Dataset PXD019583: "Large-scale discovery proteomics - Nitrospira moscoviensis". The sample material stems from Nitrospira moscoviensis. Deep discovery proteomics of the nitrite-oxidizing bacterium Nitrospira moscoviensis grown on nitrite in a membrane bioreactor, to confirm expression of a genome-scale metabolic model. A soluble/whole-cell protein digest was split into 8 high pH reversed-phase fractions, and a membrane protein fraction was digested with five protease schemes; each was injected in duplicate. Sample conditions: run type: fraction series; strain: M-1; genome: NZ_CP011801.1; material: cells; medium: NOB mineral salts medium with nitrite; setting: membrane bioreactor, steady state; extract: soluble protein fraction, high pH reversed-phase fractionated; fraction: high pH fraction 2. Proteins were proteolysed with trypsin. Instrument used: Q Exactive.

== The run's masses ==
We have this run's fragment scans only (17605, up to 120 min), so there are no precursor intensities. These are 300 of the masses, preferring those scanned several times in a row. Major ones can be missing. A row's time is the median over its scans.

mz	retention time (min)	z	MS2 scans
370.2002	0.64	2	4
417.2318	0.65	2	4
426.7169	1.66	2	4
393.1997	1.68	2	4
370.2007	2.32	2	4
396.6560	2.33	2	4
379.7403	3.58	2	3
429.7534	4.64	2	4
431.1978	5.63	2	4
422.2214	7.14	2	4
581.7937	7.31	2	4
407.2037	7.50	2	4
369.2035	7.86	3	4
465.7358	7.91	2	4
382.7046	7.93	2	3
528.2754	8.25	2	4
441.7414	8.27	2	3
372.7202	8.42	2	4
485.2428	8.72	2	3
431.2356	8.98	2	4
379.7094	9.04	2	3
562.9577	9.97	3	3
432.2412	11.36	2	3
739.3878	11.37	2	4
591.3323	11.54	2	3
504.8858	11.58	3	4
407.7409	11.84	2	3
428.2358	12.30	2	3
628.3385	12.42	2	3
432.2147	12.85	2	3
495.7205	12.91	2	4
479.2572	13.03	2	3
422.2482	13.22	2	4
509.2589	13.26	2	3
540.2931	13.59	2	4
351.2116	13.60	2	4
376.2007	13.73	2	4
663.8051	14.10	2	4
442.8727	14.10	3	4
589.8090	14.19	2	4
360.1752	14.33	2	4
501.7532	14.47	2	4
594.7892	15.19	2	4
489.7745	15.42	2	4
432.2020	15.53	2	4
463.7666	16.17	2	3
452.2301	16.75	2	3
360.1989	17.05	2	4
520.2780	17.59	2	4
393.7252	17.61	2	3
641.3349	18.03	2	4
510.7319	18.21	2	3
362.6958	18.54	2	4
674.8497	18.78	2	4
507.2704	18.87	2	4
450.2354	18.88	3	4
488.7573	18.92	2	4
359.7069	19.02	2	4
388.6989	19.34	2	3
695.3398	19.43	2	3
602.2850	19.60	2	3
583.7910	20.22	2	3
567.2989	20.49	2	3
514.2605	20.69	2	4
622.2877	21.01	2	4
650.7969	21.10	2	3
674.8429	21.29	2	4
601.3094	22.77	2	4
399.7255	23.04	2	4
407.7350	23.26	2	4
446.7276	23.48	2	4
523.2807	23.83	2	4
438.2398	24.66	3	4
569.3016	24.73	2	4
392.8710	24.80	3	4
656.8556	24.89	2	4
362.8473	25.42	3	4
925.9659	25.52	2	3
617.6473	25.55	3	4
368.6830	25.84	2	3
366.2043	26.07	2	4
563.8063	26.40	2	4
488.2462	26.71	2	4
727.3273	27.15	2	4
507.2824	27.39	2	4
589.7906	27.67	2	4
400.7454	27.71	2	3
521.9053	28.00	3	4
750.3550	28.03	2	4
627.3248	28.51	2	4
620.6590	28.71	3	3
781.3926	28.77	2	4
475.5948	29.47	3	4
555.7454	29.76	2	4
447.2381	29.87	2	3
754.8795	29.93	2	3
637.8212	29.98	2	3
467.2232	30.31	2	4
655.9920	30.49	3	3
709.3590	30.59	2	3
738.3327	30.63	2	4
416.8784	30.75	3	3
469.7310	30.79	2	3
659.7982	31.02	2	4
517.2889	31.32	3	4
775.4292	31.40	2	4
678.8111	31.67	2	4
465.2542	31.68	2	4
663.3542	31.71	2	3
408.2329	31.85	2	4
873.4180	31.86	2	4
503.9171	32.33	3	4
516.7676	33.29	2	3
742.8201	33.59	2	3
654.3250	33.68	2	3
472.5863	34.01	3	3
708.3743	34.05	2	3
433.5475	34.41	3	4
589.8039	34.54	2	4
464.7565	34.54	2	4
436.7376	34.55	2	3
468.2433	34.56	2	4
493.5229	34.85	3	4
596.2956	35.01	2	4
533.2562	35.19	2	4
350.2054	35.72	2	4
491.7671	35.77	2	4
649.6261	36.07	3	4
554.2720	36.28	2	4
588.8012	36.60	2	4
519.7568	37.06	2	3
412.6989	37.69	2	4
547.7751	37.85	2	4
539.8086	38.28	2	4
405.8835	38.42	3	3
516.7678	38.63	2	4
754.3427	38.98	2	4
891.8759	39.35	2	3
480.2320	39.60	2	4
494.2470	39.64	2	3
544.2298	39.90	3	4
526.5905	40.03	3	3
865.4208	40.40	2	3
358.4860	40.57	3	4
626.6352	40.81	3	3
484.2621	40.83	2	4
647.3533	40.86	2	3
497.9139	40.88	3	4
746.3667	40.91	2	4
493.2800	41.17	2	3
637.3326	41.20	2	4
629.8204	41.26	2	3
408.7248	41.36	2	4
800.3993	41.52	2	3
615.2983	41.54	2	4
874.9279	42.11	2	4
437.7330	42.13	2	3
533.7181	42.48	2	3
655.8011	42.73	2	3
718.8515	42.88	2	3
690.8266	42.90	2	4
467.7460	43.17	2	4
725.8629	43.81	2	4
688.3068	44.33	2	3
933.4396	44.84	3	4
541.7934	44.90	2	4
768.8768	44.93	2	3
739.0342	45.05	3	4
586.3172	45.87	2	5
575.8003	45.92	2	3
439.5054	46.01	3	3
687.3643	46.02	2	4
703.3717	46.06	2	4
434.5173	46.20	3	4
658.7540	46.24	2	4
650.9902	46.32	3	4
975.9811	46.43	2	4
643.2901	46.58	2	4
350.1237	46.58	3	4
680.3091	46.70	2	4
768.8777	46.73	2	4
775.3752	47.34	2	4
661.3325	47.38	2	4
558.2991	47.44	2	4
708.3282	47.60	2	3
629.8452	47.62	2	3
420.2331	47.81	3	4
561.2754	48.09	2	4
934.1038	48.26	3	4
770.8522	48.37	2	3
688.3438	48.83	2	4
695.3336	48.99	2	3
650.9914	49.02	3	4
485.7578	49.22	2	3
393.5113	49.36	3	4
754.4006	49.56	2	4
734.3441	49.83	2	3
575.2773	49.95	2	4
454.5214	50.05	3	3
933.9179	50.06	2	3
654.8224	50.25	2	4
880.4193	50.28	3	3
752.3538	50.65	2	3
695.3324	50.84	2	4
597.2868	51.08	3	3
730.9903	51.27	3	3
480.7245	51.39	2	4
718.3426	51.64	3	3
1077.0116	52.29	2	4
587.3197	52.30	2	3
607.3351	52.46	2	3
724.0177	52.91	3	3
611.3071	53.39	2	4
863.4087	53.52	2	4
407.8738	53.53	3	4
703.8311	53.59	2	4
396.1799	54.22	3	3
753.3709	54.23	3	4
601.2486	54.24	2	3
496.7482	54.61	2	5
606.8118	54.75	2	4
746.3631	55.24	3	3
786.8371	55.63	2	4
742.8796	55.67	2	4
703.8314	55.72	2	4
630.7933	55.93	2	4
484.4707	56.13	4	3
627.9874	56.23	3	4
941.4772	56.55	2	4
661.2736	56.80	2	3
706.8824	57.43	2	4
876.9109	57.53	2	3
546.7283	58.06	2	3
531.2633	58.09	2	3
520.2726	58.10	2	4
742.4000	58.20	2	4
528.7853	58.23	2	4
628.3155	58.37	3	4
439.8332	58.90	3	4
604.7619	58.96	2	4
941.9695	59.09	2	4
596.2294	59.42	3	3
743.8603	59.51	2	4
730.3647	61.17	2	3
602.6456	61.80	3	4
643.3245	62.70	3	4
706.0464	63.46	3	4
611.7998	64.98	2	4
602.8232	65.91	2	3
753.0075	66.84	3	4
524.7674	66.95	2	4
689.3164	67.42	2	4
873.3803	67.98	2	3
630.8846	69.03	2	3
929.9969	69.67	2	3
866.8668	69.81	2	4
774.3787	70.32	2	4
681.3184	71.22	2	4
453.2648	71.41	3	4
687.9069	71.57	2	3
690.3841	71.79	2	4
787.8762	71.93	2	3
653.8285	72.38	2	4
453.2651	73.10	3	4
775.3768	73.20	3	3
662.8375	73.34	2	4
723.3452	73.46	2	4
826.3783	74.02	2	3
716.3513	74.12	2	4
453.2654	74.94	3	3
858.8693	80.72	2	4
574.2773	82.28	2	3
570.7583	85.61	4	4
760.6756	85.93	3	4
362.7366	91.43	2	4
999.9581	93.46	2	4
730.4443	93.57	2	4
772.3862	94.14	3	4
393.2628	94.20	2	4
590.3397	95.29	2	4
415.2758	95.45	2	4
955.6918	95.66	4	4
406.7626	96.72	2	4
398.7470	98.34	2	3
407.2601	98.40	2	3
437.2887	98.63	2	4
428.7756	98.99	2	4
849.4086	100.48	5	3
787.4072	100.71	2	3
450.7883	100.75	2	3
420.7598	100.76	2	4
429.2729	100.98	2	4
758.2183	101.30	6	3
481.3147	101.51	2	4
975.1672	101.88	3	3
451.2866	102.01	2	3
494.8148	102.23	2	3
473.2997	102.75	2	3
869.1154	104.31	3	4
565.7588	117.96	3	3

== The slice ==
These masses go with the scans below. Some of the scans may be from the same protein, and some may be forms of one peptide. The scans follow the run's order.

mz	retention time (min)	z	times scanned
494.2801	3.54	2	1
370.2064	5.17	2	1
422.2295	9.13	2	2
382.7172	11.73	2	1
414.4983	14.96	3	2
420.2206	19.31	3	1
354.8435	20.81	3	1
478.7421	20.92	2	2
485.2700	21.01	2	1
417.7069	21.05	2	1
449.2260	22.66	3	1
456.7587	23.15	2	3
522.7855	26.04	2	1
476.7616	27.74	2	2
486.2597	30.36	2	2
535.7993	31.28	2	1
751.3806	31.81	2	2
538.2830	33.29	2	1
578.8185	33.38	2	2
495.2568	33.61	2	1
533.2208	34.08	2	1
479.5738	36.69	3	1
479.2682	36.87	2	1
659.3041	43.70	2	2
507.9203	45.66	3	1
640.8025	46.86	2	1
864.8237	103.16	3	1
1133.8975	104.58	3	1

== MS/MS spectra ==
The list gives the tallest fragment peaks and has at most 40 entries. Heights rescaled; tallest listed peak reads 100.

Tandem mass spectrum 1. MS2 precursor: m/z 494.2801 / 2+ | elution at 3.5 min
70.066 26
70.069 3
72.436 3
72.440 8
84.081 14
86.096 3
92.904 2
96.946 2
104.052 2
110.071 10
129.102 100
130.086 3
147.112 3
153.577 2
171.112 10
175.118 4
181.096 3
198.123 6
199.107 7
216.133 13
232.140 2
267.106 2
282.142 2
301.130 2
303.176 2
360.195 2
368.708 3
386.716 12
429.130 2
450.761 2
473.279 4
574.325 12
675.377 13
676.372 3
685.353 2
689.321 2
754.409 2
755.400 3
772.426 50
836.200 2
Candidate sequences:
* SKPTTLQGR 99%
Annotated peaks:
y7: 772.426
P immonium: 70.066
K-NH3 immonium: 84.081
y6: 675.377
b2: 216.133
y7++: 386.716
y5: 574.325
b2-NH3: 199.107
b2-H2O: 198.123
y1: 175.118
y4: 473.279
L/I immonium: 86.096
y7-NH3: 755.400
y3: 360.195
y7-H2O: 754.409
y2: 232.140
y8++: 450.761

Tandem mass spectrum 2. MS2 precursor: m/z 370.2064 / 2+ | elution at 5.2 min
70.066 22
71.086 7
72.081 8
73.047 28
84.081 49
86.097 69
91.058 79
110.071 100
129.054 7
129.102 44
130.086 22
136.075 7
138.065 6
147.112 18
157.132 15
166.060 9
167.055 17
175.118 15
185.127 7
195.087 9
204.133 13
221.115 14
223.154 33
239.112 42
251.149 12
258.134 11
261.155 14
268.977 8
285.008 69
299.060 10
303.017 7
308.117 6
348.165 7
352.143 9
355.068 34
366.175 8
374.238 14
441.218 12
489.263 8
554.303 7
Candidate sequences:
* HIDLGGK 99%
Annotated peaks:
H immonium: 110.071
L/I immonium: 86.097
K-NH3 immonium: 84.081
y1-H2O: 129.102
a2: 223.154
y1-NH3: 130.086
y1: 147.112
y4: 374.238
y3: 261.155
y2: 204.133
b2: 251.149
b3: 366.175
y5: 489.263
b3-H2O: 348.165

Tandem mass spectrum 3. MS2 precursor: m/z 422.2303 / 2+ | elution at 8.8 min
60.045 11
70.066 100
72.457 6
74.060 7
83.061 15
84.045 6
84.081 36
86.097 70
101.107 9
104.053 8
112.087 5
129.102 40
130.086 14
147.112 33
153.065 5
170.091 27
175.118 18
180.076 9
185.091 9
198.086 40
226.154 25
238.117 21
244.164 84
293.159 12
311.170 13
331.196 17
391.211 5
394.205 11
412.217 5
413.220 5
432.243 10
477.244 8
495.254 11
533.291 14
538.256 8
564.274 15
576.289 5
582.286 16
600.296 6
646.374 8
Candidate sequences:
* QS(-h2o)LTTSPK 90%
Annotated peaks:
P immonium: 70.066
y2: 244.164
L/I immonium: 86.097
b2: 198.086
y1-H2O: 129.102
K-NH3 immonium: 84.081
y1: 147.112
a2: 170.091
y2-H2O: 226.154
y3: 331.196
b6-H2O: 582.286
y5: 533.291
y1-NH3: 130.086
b3: 311.170
b3-H2O: 293.159
S immonium: 60.045
b5-H2O: 495.254
b4-H2O: 394.205
y4: 432.243
b2-H2O: 180.076
SP internal: 185.091
K immonium: 101.107
y6: 646.374
T immonium: 74.060
b6: 600.296
Q-NH3 immonium: 84.045
precursor-H2O++: 413.220
b4: 412.217

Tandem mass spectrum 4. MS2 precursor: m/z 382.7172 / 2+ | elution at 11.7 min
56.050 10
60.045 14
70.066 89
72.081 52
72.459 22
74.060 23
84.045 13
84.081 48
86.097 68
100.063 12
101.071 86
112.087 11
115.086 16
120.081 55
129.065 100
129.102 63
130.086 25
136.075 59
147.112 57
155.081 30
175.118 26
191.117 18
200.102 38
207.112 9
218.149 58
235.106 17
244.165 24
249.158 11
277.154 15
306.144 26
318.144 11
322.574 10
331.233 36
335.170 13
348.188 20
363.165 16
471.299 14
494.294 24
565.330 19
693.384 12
Candidate sequences:
* AGAAYLAK 99%
Annotated peaks:
b2: 129.065
a2: 101.071
L/I immonium: 86.097
y1-H2O: 129.102
Y immonium: 136.075
y2: 218.149
y1: 147.112
K-NH3 immonium: 84.081
b3: 200.102
y3: 331.233
AAY internal: 306.144
y1-NH3: 130.086
y4: 494.294
AYL internal: 348.188
y5: 565.330
AY internal: 235.106
GAAY internal: 363.165
YL internal: 277.154
y7: 693.384
YL-CO internal: 249.158
AY-CO internal: 207.112

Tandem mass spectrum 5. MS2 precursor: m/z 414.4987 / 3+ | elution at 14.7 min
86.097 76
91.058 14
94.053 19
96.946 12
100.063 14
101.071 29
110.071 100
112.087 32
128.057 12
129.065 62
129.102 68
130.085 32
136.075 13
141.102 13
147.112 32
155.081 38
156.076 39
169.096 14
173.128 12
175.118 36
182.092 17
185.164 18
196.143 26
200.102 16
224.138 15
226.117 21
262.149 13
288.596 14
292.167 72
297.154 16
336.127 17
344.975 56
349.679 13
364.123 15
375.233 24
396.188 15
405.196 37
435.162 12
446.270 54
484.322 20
Candidate sequences: unidentified

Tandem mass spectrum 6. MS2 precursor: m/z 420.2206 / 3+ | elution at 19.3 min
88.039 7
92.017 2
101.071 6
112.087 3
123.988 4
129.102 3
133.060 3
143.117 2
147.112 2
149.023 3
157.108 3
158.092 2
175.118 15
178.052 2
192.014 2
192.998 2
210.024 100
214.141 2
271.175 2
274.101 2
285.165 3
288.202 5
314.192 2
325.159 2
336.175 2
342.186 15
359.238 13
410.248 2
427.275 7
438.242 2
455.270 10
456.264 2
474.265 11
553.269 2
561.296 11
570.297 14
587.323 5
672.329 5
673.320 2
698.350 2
Candidate sequences:
* RQGLDQSDAIR 99%
Annotated peaks:
b3: 342.186
y1: 175.118
b5: 570.297
y3: 359.238
y5: 561.296
y4: 474.265
b4: 455.270
a4: 427.275
D immonium: 88.039
Q immonium: 101.071
y6-NH3: 672.329
y2: 288.202
b2: 285.165
y1-H2O: 157.108
R-NH3 immonium: 112.087
a3: 314.192
b6: 698.350
y1-NH3: 158.092
b3-NH3: 325.159
y6-H2O++: 336.175
b5-NH3: 553.269
SDA internal: 274.101
y2-NH3: 271.175
b4-NH3: 438.242

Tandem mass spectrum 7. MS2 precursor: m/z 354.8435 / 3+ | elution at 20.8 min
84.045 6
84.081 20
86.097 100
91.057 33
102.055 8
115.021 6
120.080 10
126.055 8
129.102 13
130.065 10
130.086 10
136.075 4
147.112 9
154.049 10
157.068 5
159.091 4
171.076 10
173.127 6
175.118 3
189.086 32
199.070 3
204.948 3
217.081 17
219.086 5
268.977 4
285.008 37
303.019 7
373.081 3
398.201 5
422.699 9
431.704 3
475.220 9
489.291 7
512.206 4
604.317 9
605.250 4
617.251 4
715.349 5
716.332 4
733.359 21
Candidate sequences:
* LSEEDRWK 99%
Annotated peaks:
L/I immonium: 86.097
SE-CO internal: 189.086
y5: 733.359
K-NH3 immonium: 84.081
SE internal: 217.081
y1-H2O: 129.102
y1-NH3: 130.086
y1: 147.112
y6-H2O++: 422.699
y7++: 475.220
y4: 604.317
E immonium: 102.055
y3: 489.291
a2: 173.127
E-H2O immonium: 84.045
y5-H2O: 715.349
y5-NH3: 716.332
W immonium: 159.091
SE-H2O internal: 199.070
y6++: 431.704

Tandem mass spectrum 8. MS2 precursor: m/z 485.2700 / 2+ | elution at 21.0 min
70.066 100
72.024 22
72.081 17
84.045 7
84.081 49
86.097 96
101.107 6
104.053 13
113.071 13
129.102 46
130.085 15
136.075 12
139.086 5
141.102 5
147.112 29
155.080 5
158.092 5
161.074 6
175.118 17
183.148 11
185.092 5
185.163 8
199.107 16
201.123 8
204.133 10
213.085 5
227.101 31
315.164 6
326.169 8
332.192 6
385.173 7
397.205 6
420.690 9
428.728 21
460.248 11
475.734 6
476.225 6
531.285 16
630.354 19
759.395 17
Candidate sequences:
* LPEVAGAQGK 99%
Annotated peaks:
P immonium: 70.066
L/I immonium: 86.097
K-NH3 immonium: 84.081
y1-H2O: 129.102
PE internal: 227.101
y1: 147.112
y9++: 428.728
y7: 630.354
y8: 759.395
V immonium: 72.081
y6: 531.285
PE-CO internal: 199.107
y1-NH3: 130.085
a2: 183.148
y5: 460.248
y2: 204.133
PEV internal: 326.169
E-H2O immonium: 84.045
y3: 332.192
y3-NH3: 315.164
PEVA internal: 397.205
K immonium: 101.107

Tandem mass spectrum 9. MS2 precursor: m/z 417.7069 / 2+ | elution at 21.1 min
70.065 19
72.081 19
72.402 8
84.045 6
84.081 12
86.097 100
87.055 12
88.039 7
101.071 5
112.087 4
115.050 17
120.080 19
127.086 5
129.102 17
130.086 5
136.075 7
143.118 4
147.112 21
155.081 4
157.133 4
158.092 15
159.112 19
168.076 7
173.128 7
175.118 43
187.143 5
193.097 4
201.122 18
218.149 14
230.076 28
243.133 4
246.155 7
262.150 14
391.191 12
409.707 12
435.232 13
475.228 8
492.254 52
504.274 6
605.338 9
Candidate sequences:
* GGDLGPYR 98%
Annotated peaks:
L/I immonium: 86.097
y4: 492.254
y1: 175.118
b3: 230.076
P immonium: 70.065
b2: 115.050
y1-NH3: 158.092
y3: 435.232
a2: 87.055
y5: 605.338
y4-NH3: 475.228
Y immonium: 136.075
D immonium: 88.039
GP-CO internal: 127.086
GP internal: 155.081
R-NH3 immonium: 112.087

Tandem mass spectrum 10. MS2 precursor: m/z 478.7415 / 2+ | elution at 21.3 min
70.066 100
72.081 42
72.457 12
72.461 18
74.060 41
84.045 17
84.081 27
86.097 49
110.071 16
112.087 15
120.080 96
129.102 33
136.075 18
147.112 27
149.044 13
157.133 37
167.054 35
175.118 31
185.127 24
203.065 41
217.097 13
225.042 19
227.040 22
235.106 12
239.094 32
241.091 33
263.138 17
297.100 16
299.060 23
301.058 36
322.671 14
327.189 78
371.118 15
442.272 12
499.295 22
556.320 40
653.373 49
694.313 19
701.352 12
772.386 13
Candidate sequences:
* SDTPGGPLGR 99%
Annotated peaks:
P immonium: 70.066
y7++: 327.189
y7: 653.373
L/I immonium: 86.097
T immonium: 74.060
b2: 203.065
y6: 556.320
y1: 175.118
y5: 499.295
R-NH3 immonium: 112.087
y4: 442.272

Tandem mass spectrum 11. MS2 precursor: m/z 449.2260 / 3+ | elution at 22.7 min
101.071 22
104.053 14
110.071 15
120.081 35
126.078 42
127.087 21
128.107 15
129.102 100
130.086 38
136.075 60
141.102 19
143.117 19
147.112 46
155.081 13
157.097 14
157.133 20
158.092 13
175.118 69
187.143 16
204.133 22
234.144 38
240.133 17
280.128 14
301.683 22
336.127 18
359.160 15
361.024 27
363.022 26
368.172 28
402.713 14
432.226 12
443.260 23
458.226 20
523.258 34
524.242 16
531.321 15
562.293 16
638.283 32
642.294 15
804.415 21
Candidate sequences:
* QGLDQSDAIRDK 90%
Annotated peaks:
y1-H2O: 129.102
y1: 147.112
y1-NH3: 130.086
a1: 101.071
y5++: 301.683
y7: 804.415
y8-NH3++: 458.226
b5-H2O: 524.242
y4: 531.321
y7++: 402.713
a2: 158.092

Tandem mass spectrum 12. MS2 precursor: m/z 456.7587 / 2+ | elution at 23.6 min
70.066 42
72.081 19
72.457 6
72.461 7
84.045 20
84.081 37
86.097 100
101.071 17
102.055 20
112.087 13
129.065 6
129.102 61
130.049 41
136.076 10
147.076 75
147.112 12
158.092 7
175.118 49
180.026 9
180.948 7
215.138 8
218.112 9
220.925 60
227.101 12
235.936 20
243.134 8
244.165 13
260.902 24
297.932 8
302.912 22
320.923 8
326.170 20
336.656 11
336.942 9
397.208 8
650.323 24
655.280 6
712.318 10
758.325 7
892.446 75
Candidate sequences:
* KLPEVAGAQ 35%
Annotated peaks:
L/I immonium: 86.097
y1: 147.076
P immonium: 70.066
y1-NH3: 130.049
K-NH3 immonium: 84.081
E-H2O immonium: 84.045
E immonium: 102.055
PEV internal: 326.170
V immonium: 72.081
Q immonium: 101.071
y2: 218.112
PEVA internal: 397.208
y1-H2O: 129.065

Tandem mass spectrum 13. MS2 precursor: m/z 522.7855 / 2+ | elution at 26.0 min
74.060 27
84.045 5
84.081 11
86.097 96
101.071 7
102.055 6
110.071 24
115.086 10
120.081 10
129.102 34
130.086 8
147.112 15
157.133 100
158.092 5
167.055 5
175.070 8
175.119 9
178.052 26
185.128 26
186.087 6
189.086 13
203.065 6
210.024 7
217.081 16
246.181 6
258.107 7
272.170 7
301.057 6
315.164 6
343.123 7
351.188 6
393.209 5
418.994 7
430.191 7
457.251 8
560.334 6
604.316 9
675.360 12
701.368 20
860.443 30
Candidate sequences:
* ALGQDSNLVK 99%
Annotated peaks:
a2: 157.133
L/I immonium: 86.097
y1-H2O: 129.102
y8: 860.443
b2: 185.128
y1: 147.112
y6: 675.360
K-NH3 immonium: 84.081
DS-CO internal: 175.070
y1-NH3: 130.086
Q immonium: 101.071
DSNL internal: 430.191
y2: 246.181
DS internal: 203.065
SNL internal: 315.164
y5: 560.334
GQ internal: 186.087
GQ-CO internal: 158.092
Q-NH3 immonium: 84.045
y7-H2O++: 393.209

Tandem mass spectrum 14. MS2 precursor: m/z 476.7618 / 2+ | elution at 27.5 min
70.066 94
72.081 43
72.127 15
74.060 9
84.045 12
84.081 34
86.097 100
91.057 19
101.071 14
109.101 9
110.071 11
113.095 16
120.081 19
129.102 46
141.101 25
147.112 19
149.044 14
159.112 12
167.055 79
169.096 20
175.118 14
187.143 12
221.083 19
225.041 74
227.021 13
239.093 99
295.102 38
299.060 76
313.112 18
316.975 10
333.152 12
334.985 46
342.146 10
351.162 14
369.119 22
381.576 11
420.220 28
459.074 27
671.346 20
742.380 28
Candidate sequences:
* IPAGDNLPR 99%
Annotated peaks:
L/I immonium: 86.097
P immonium: 70.066
y8++: 420.220
y7: 742.380
y6: 671.346
y1: 175.118

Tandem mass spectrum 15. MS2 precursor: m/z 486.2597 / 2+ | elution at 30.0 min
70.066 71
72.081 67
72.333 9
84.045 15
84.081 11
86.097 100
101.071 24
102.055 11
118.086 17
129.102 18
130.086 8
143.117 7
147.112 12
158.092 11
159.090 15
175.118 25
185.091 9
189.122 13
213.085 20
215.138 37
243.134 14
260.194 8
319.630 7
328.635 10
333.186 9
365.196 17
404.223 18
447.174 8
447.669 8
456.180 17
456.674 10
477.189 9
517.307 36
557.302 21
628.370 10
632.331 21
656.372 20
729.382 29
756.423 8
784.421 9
Candidate sequences:
* LEPDLASAR 99%
Annotated peaks:
L/I immonium: 86.097
P immonium: 70.066
a2: 215.138
y5: 517.307
y7: 729.382
y1: 175.118
y6: 632.331
PD internal: 213.085
y4: 404.223
y7++: 365.196
E-H2O immonium: 84.045
b2: 243.134
y1-NH3: 158.092
E immonium: 102.055
y3: 333.186
PD-CO internal: 185.091

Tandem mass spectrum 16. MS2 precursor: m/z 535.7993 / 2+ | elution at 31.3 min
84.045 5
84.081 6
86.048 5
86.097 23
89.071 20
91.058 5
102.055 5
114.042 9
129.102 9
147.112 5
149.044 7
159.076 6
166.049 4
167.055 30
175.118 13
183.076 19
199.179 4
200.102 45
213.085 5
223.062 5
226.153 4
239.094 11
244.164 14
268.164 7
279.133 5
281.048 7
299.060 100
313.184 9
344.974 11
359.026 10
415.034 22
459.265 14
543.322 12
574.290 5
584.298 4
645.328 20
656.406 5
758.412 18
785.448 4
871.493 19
Candidate sequences:
* AQLLADNAVR 99%
Annotated peaks:
b2: 200.102
L/I immonium: 86.097
y6: 645.328
y8: 871.493
b2-NH3: 183.076
y7: 758.412
y4: 459.265
y1: 175.118
b3: 313.184
y5: 574.290
y5-NH3++: 279.133
Q-NH3 immonium: 84.045

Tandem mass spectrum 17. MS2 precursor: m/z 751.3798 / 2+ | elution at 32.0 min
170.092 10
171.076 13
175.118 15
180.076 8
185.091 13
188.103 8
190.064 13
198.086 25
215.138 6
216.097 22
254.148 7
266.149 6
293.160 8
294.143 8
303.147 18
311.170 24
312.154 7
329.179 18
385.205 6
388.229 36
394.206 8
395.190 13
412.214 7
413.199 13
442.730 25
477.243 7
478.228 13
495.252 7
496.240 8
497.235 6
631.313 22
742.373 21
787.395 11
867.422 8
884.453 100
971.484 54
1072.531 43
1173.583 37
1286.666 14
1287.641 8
Candidate sequences:
* QSLTTSPK(fo)GADNVR 90%
Annotated peaks:
y8: 884.453
y9: 971.484
y10: 1072.531
y11: 1173.583
y3: 388.229
y8++: 442.730
b2-H2O: 198.086
b3-H2O: 311.170
b2: 216.097
y6: 631.313
precursor-H2O++: 742.373
b3: 329.179
y1: 175.118
y12: 1286.666
SP internal: 185.091
b4-NH3: 413.199
y7: 787.395
a2: 188.103
y7++: 394.206
y8-NH3: 867.422
y9-H2O++: 477.243
PK(fo) internal: 254.148
b3-NH3: 312.154
b4-H2O: 412.214
PK(fo)GAD internal: 497.235
LT internal: 215.138

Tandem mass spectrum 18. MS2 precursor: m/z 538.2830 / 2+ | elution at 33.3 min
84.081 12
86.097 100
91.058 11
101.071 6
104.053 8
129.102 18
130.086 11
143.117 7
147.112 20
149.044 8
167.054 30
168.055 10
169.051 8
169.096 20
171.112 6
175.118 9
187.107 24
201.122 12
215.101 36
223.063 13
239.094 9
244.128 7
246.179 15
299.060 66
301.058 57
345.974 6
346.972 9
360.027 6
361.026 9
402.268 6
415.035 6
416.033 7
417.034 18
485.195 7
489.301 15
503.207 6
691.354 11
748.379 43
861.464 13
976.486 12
Candidate sequences:
* VDLGSDSGVVK 99%
Annotated peaks:
L/I immonium: 86.097
y8: 748.379
b2: 215.101
a2: 187.107
y1: 147.112
y1-H2O: 129.102
y5: 489.301
y2: 246.179
y9: 861.464
y10: 976.486
K-NH3 immonium: 84.081
y7: 691.354
y1-NH3: 130.086
SGV internal: 244.128
LG-CO internal: 143.117
LG internal: 171.112
y4: 402.268

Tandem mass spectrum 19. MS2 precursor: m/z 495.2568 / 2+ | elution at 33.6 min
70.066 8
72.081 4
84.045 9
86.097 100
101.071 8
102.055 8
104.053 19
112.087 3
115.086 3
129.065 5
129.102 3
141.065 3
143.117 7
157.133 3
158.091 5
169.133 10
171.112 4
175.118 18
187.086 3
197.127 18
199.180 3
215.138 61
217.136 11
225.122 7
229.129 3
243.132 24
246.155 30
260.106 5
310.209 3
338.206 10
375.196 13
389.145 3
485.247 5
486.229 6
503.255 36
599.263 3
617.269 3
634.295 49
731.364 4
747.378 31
Candidate sequences:
* ELLMQEAR 99%
Annotated peaks:
L/I immonium: 86.097
a2: 215.138
y5: 634.295
y4: 503.255
y6: 747.378
y2: 246.155
b2: 243.132
M immonium: 104.053
y1: 175.118
y3: 375.196
b3-H2O: 338.206
E-H2O immonium: 84.045
a1: 102.055
Q immonium: 101.071
b2-H2O: 225.122
y4-NH3: 486.229
y1-NH3: 158.091
y4-H2O: 485.247
MQ internal: 260.106
y5-NH3: 617.269
R-NH3 immonium: 112.087
y2-NH3: 229.129
MQE internal: 389.145

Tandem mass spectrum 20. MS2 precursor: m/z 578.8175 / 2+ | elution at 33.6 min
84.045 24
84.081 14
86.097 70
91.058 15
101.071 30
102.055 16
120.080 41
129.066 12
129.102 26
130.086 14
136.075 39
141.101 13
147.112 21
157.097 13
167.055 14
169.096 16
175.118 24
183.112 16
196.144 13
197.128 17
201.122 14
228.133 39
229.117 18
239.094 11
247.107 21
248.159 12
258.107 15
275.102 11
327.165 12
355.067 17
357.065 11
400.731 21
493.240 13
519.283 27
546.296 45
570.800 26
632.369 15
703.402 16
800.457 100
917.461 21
Candidate sequences:
* GAVEPALSGTVR 99%
Annotated peaks:
y8: 800.457
L/I immonium: 86.097
b3: 228.133
a2: 101.071
y5: 519.283
E-H2O immonium: 84.045
y1: 175.118
y8++: 400.731
E immonium: 102.055
y7: 703.402
y6: 632.369
b2: 129.066

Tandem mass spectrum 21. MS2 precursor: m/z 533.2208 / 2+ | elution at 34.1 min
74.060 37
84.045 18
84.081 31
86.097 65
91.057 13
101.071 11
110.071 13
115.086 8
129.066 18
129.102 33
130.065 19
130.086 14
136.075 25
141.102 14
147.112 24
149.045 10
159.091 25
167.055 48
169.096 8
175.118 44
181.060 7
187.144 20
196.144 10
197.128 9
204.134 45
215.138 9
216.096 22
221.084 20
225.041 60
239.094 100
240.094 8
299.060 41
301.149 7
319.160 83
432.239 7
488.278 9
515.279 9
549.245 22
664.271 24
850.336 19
Candidate sequences:
* TNWDQMDR 99%
Annotated peaks:
y1: 175.118
a1: 74.060
W immonium: 159.091
y5: 664.271
y4: 549.245
b2: 216.096
y6: 850.336
Q-NH3 immonium: 84.045
Q immonium: 101.071

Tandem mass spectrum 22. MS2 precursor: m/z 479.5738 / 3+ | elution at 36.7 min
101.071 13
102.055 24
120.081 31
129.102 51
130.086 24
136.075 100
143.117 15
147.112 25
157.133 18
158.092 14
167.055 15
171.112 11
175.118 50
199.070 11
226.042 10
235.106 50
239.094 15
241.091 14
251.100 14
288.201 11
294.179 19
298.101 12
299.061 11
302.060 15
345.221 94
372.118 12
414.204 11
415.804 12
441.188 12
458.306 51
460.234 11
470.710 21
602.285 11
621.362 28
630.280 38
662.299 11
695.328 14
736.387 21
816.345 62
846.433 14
Candidate sequences:
* RQESEADYIGLR 99%
Annotated peaks:
Y immonium: 136.075
y3: 345.221
b7: 816.345
y4: 458.306
y1: 175.118
b5: 630.280
y5: 621.362
E immonium: 102.055
y6: 736.387
IG-CO internal: 143.117
y1-NH3: 158.092
Q immonium: 101.071
a5: 602.285
IG internal: 171.112
b3: 414.204
y2: 288.201

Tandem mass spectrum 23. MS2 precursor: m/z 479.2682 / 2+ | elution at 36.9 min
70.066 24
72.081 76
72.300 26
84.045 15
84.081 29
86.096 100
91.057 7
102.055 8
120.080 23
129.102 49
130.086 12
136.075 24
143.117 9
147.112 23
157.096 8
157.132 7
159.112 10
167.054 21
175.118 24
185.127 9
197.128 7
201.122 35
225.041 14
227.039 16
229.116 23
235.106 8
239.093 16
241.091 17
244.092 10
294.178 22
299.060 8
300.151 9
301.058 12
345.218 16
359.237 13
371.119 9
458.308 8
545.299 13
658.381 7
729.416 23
Candidate sequences:
* VEAIADAIR 99%
Annotated peaks:
L/I immonium: 86.096
V immonium: 72.081
a2: 201.122
y1: 175.118
y7: 729.416
b2: 229.116
E-H2O immonium: 84.045
y3: 359.237
y5: 545.299
b3: 300.151
AI internal: 185.127
E immonium: 102.055
AI-CO internal: 157.132
y6: 658.381

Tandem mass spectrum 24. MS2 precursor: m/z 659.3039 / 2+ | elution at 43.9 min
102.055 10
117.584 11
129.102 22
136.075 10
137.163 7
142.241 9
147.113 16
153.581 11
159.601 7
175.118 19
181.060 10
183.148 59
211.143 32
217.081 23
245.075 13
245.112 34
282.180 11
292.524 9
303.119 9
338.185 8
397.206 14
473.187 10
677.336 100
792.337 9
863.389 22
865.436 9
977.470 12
Candidate sequences:
* DEPLADPNQYR 99%
Annotated peaks:
y5: 677.336
a2: 217.081
y7: 863.389
y1: 175.118
PLAD internal: 397.206
b2: 245.075
PLA internal: 282.180
E immonium: 102.055
Y immonium: 136.075
y2: 338.185

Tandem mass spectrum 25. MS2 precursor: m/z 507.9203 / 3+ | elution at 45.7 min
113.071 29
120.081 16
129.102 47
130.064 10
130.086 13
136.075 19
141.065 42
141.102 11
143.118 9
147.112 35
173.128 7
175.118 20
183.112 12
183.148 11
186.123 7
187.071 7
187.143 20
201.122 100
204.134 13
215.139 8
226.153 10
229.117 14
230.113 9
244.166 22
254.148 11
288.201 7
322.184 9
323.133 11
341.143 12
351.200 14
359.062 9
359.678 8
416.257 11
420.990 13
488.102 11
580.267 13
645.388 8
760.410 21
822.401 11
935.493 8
Candidate sequences:
* DLETQINKGGDFGK 99%
Annotated peaks:
a2: 201.122
y1-H2O: 129.102
y1: 147.112
F immonium: 120.081
y3: 351.200
b2: 229.117
y1-NH3: 130.086
y6: 580.267
y2: 204.134
y8: 822.401
y9: 935.493
y2-H2O: 186.123

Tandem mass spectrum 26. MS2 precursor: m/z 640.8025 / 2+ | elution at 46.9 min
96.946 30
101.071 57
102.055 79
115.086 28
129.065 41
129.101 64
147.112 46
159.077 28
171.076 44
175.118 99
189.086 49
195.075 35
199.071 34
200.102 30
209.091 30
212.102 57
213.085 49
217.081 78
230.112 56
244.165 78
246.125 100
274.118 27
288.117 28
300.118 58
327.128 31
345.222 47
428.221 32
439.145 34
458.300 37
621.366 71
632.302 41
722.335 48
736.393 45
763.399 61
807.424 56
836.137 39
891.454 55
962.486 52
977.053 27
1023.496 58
Compared with scan 22, the neutral mass is about 156.11 Da lighter. The peaks in common include that scan's y1, y3, y4, y5 and y6.
Candidate sequences:
* QESEADYIGLR 90%
Annotated peaks:
y1: 175.118
E immonium: 102.055
y5: 621.366
y9: 1023.496
a1: 101.071
y7: 807.424
a2: 230.112
y3: 345.222
y6: 736.393
precursor-NH3++: 632.302
y4: 458.300
b3-H2O: 327.128
SEA internal: 288.117

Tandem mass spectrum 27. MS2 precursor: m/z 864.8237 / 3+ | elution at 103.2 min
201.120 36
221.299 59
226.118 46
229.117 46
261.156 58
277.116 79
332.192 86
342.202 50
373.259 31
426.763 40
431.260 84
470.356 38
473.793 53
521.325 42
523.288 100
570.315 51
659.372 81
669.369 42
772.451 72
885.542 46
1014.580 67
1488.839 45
Candidate sequences:
* GSPPAIKPGATLIFEVELLDIVANK 90%
Annotated peaks:
b6: 523.288
y3: 332.192
y4: 431.260
y6: 659.372
FE internal: 277.116
y7: 772.451
y9: 1014.580
y2: 261.156
VEL internal: 342.202
EV internal: 229.117
y8: 885.542
PGA internal: 226.118

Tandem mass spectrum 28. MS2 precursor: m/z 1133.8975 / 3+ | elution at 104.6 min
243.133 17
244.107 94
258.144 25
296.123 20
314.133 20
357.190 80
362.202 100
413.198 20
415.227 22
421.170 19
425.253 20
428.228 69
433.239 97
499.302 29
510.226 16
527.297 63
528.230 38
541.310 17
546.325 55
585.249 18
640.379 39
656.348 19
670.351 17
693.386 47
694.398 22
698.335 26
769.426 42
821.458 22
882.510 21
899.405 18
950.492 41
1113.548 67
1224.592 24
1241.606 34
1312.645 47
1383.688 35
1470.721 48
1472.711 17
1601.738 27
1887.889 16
Candidate sequences: unidentified

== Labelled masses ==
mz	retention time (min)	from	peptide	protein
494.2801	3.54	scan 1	SKPTTLQGR	Uncharacterized protein (A0A0K2GIZ3)
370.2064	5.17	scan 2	HIDLGGK	Aminopeptidase (A0A0K2G701)
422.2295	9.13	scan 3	QS(-h2o)LTTSPK	Uncharacterized protein (A0A0K2GIZ3)
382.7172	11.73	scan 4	AGAAYLAK	fkpA
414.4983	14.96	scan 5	unlabelled	-
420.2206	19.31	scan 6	RQGLDQSDAIR	peptidylprolyl isomerase (A0A0K2GJH1)
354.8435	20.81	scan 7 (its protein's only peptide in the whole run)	LSEEDRWK	Putative Cytochrome c (A0A0K2G980) (rests on one peptide)
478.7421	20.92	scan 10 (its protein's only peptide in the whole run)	SDTPGGPLGR	Sialidase domain-containing protein (A0A0K2G8R9) (rests on one peptide)
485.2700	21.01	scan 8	LPEVAGAQGK	Uncharacterized protein (A0A0K2GIZ3)
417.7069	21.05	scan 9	GGDLGPYR	peptidylprolyl isomerase (A0A0K2GJH1)
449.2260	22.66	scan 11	QGLDQSDAIRDK	peptidylprolyl isomerase (A0A0K2GJH1)
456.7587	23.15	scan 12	KLPEVAGAQ (only a guess)	Uncharacterized protein (A0A0K2GIZ3), if the peptide is right
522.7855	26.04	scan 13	ALGQDSNLVK	Putative Carbohydrate/purine kinase, PfkB family (A0A0K2GGL4)
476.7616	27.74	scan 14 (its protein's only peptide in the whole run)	IPAGDNLPR	Putative Nudix hydrolase, MutT family (A0A0K2GCZ2) (rests on one peptide)
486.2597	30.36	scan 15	LEPDLASAR	Aminopeptidase (A0A0K2G701)
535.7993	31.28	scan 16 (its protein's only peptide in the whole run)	AQLLADNAVR	PilZ domain-containing protein (A0A0K2G7C0) (rests on one peptide)
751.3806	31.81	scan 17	QSLTTSPK(fo)GADNVR	Uncharacterized protein (A0A0K2GIZ3)
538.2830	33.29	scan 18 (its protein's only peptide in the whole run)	VDLGSDSGVVK	PKD/Chitinase domain-containing protein (A0A0K2GGH1) (rests on one peptide)
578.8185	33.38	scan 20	GAVEPALSGTVR	Nucleotide-binding protein NITMOv2_0611 (A0A0K2G8W6)
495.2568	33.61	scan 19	ELLMQEAR	peptidylprolyl isomerase (A0A0K2GJH1)
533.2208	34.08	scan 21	TNWDQMDR	Aminopeptidase (A0A0K2G701)
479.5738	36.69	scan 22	RQESEADYIGLR	Putative Peptidase M48, Ste24p (A0A0K2GFH7)
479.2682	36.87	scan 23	VEAIADAIR	aroE
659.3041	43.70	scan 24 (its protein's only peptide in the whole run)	DEPLADPNQYR	Pup--protein ligase (A0A0K2G8H4) (rests on one peptide)
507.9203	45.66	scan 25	DLETQINKGGDFGK	peptidylprolyl isomerase (A0A0K2GJH1)
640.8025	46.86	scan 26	QESEADYIGLR	Putative Peptidase M48, Ste24p (A0A0K2GFH7)
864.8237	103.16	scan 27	GSPPAIKPGATLIFEVELLDIVANK	fkpA
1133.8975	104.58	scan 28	unlabelled	-

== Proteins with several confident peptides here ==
- Scans 1, 3, 8 and 17: 4 peptides of Uncharacterized protein (NITMOv2_4475, A0A0K2GIZ3). These scans cover residues 40-48, 142-151 and 178-191 of its 218 residues. Scan 12 may belong here too.
- Scans 2, 15 and 21: 3 peptides of Aminopeptidase (NITMOv2_0271, A0A0K2G701). These scans cover residues 72-80, 825-832 and 866-872 of its 901 residues.
- Scans 4 and 27: 2 peptides of Peptidyl-prolyl cis-trans isomerase (fkpA, A0A0K2GB55). These scans cover residues 100-107 and 202-226 of its 226 residues.
- Scans 6, 9, 11, 19 and 25: 5 peptides of peptidylprolyl isomerase (NITMOv2_4628, A0A0K2GJH1). These scans cover residues 81-101, 162-175 and 190-197 of its 292 residues.
- Scans 22 and 26: 2 peptides of Putative Peptidase M48, Ste24p (NITMOv2_3322, A0A0K2GFH7). These scans cover residues 214-225 of its 316 residues.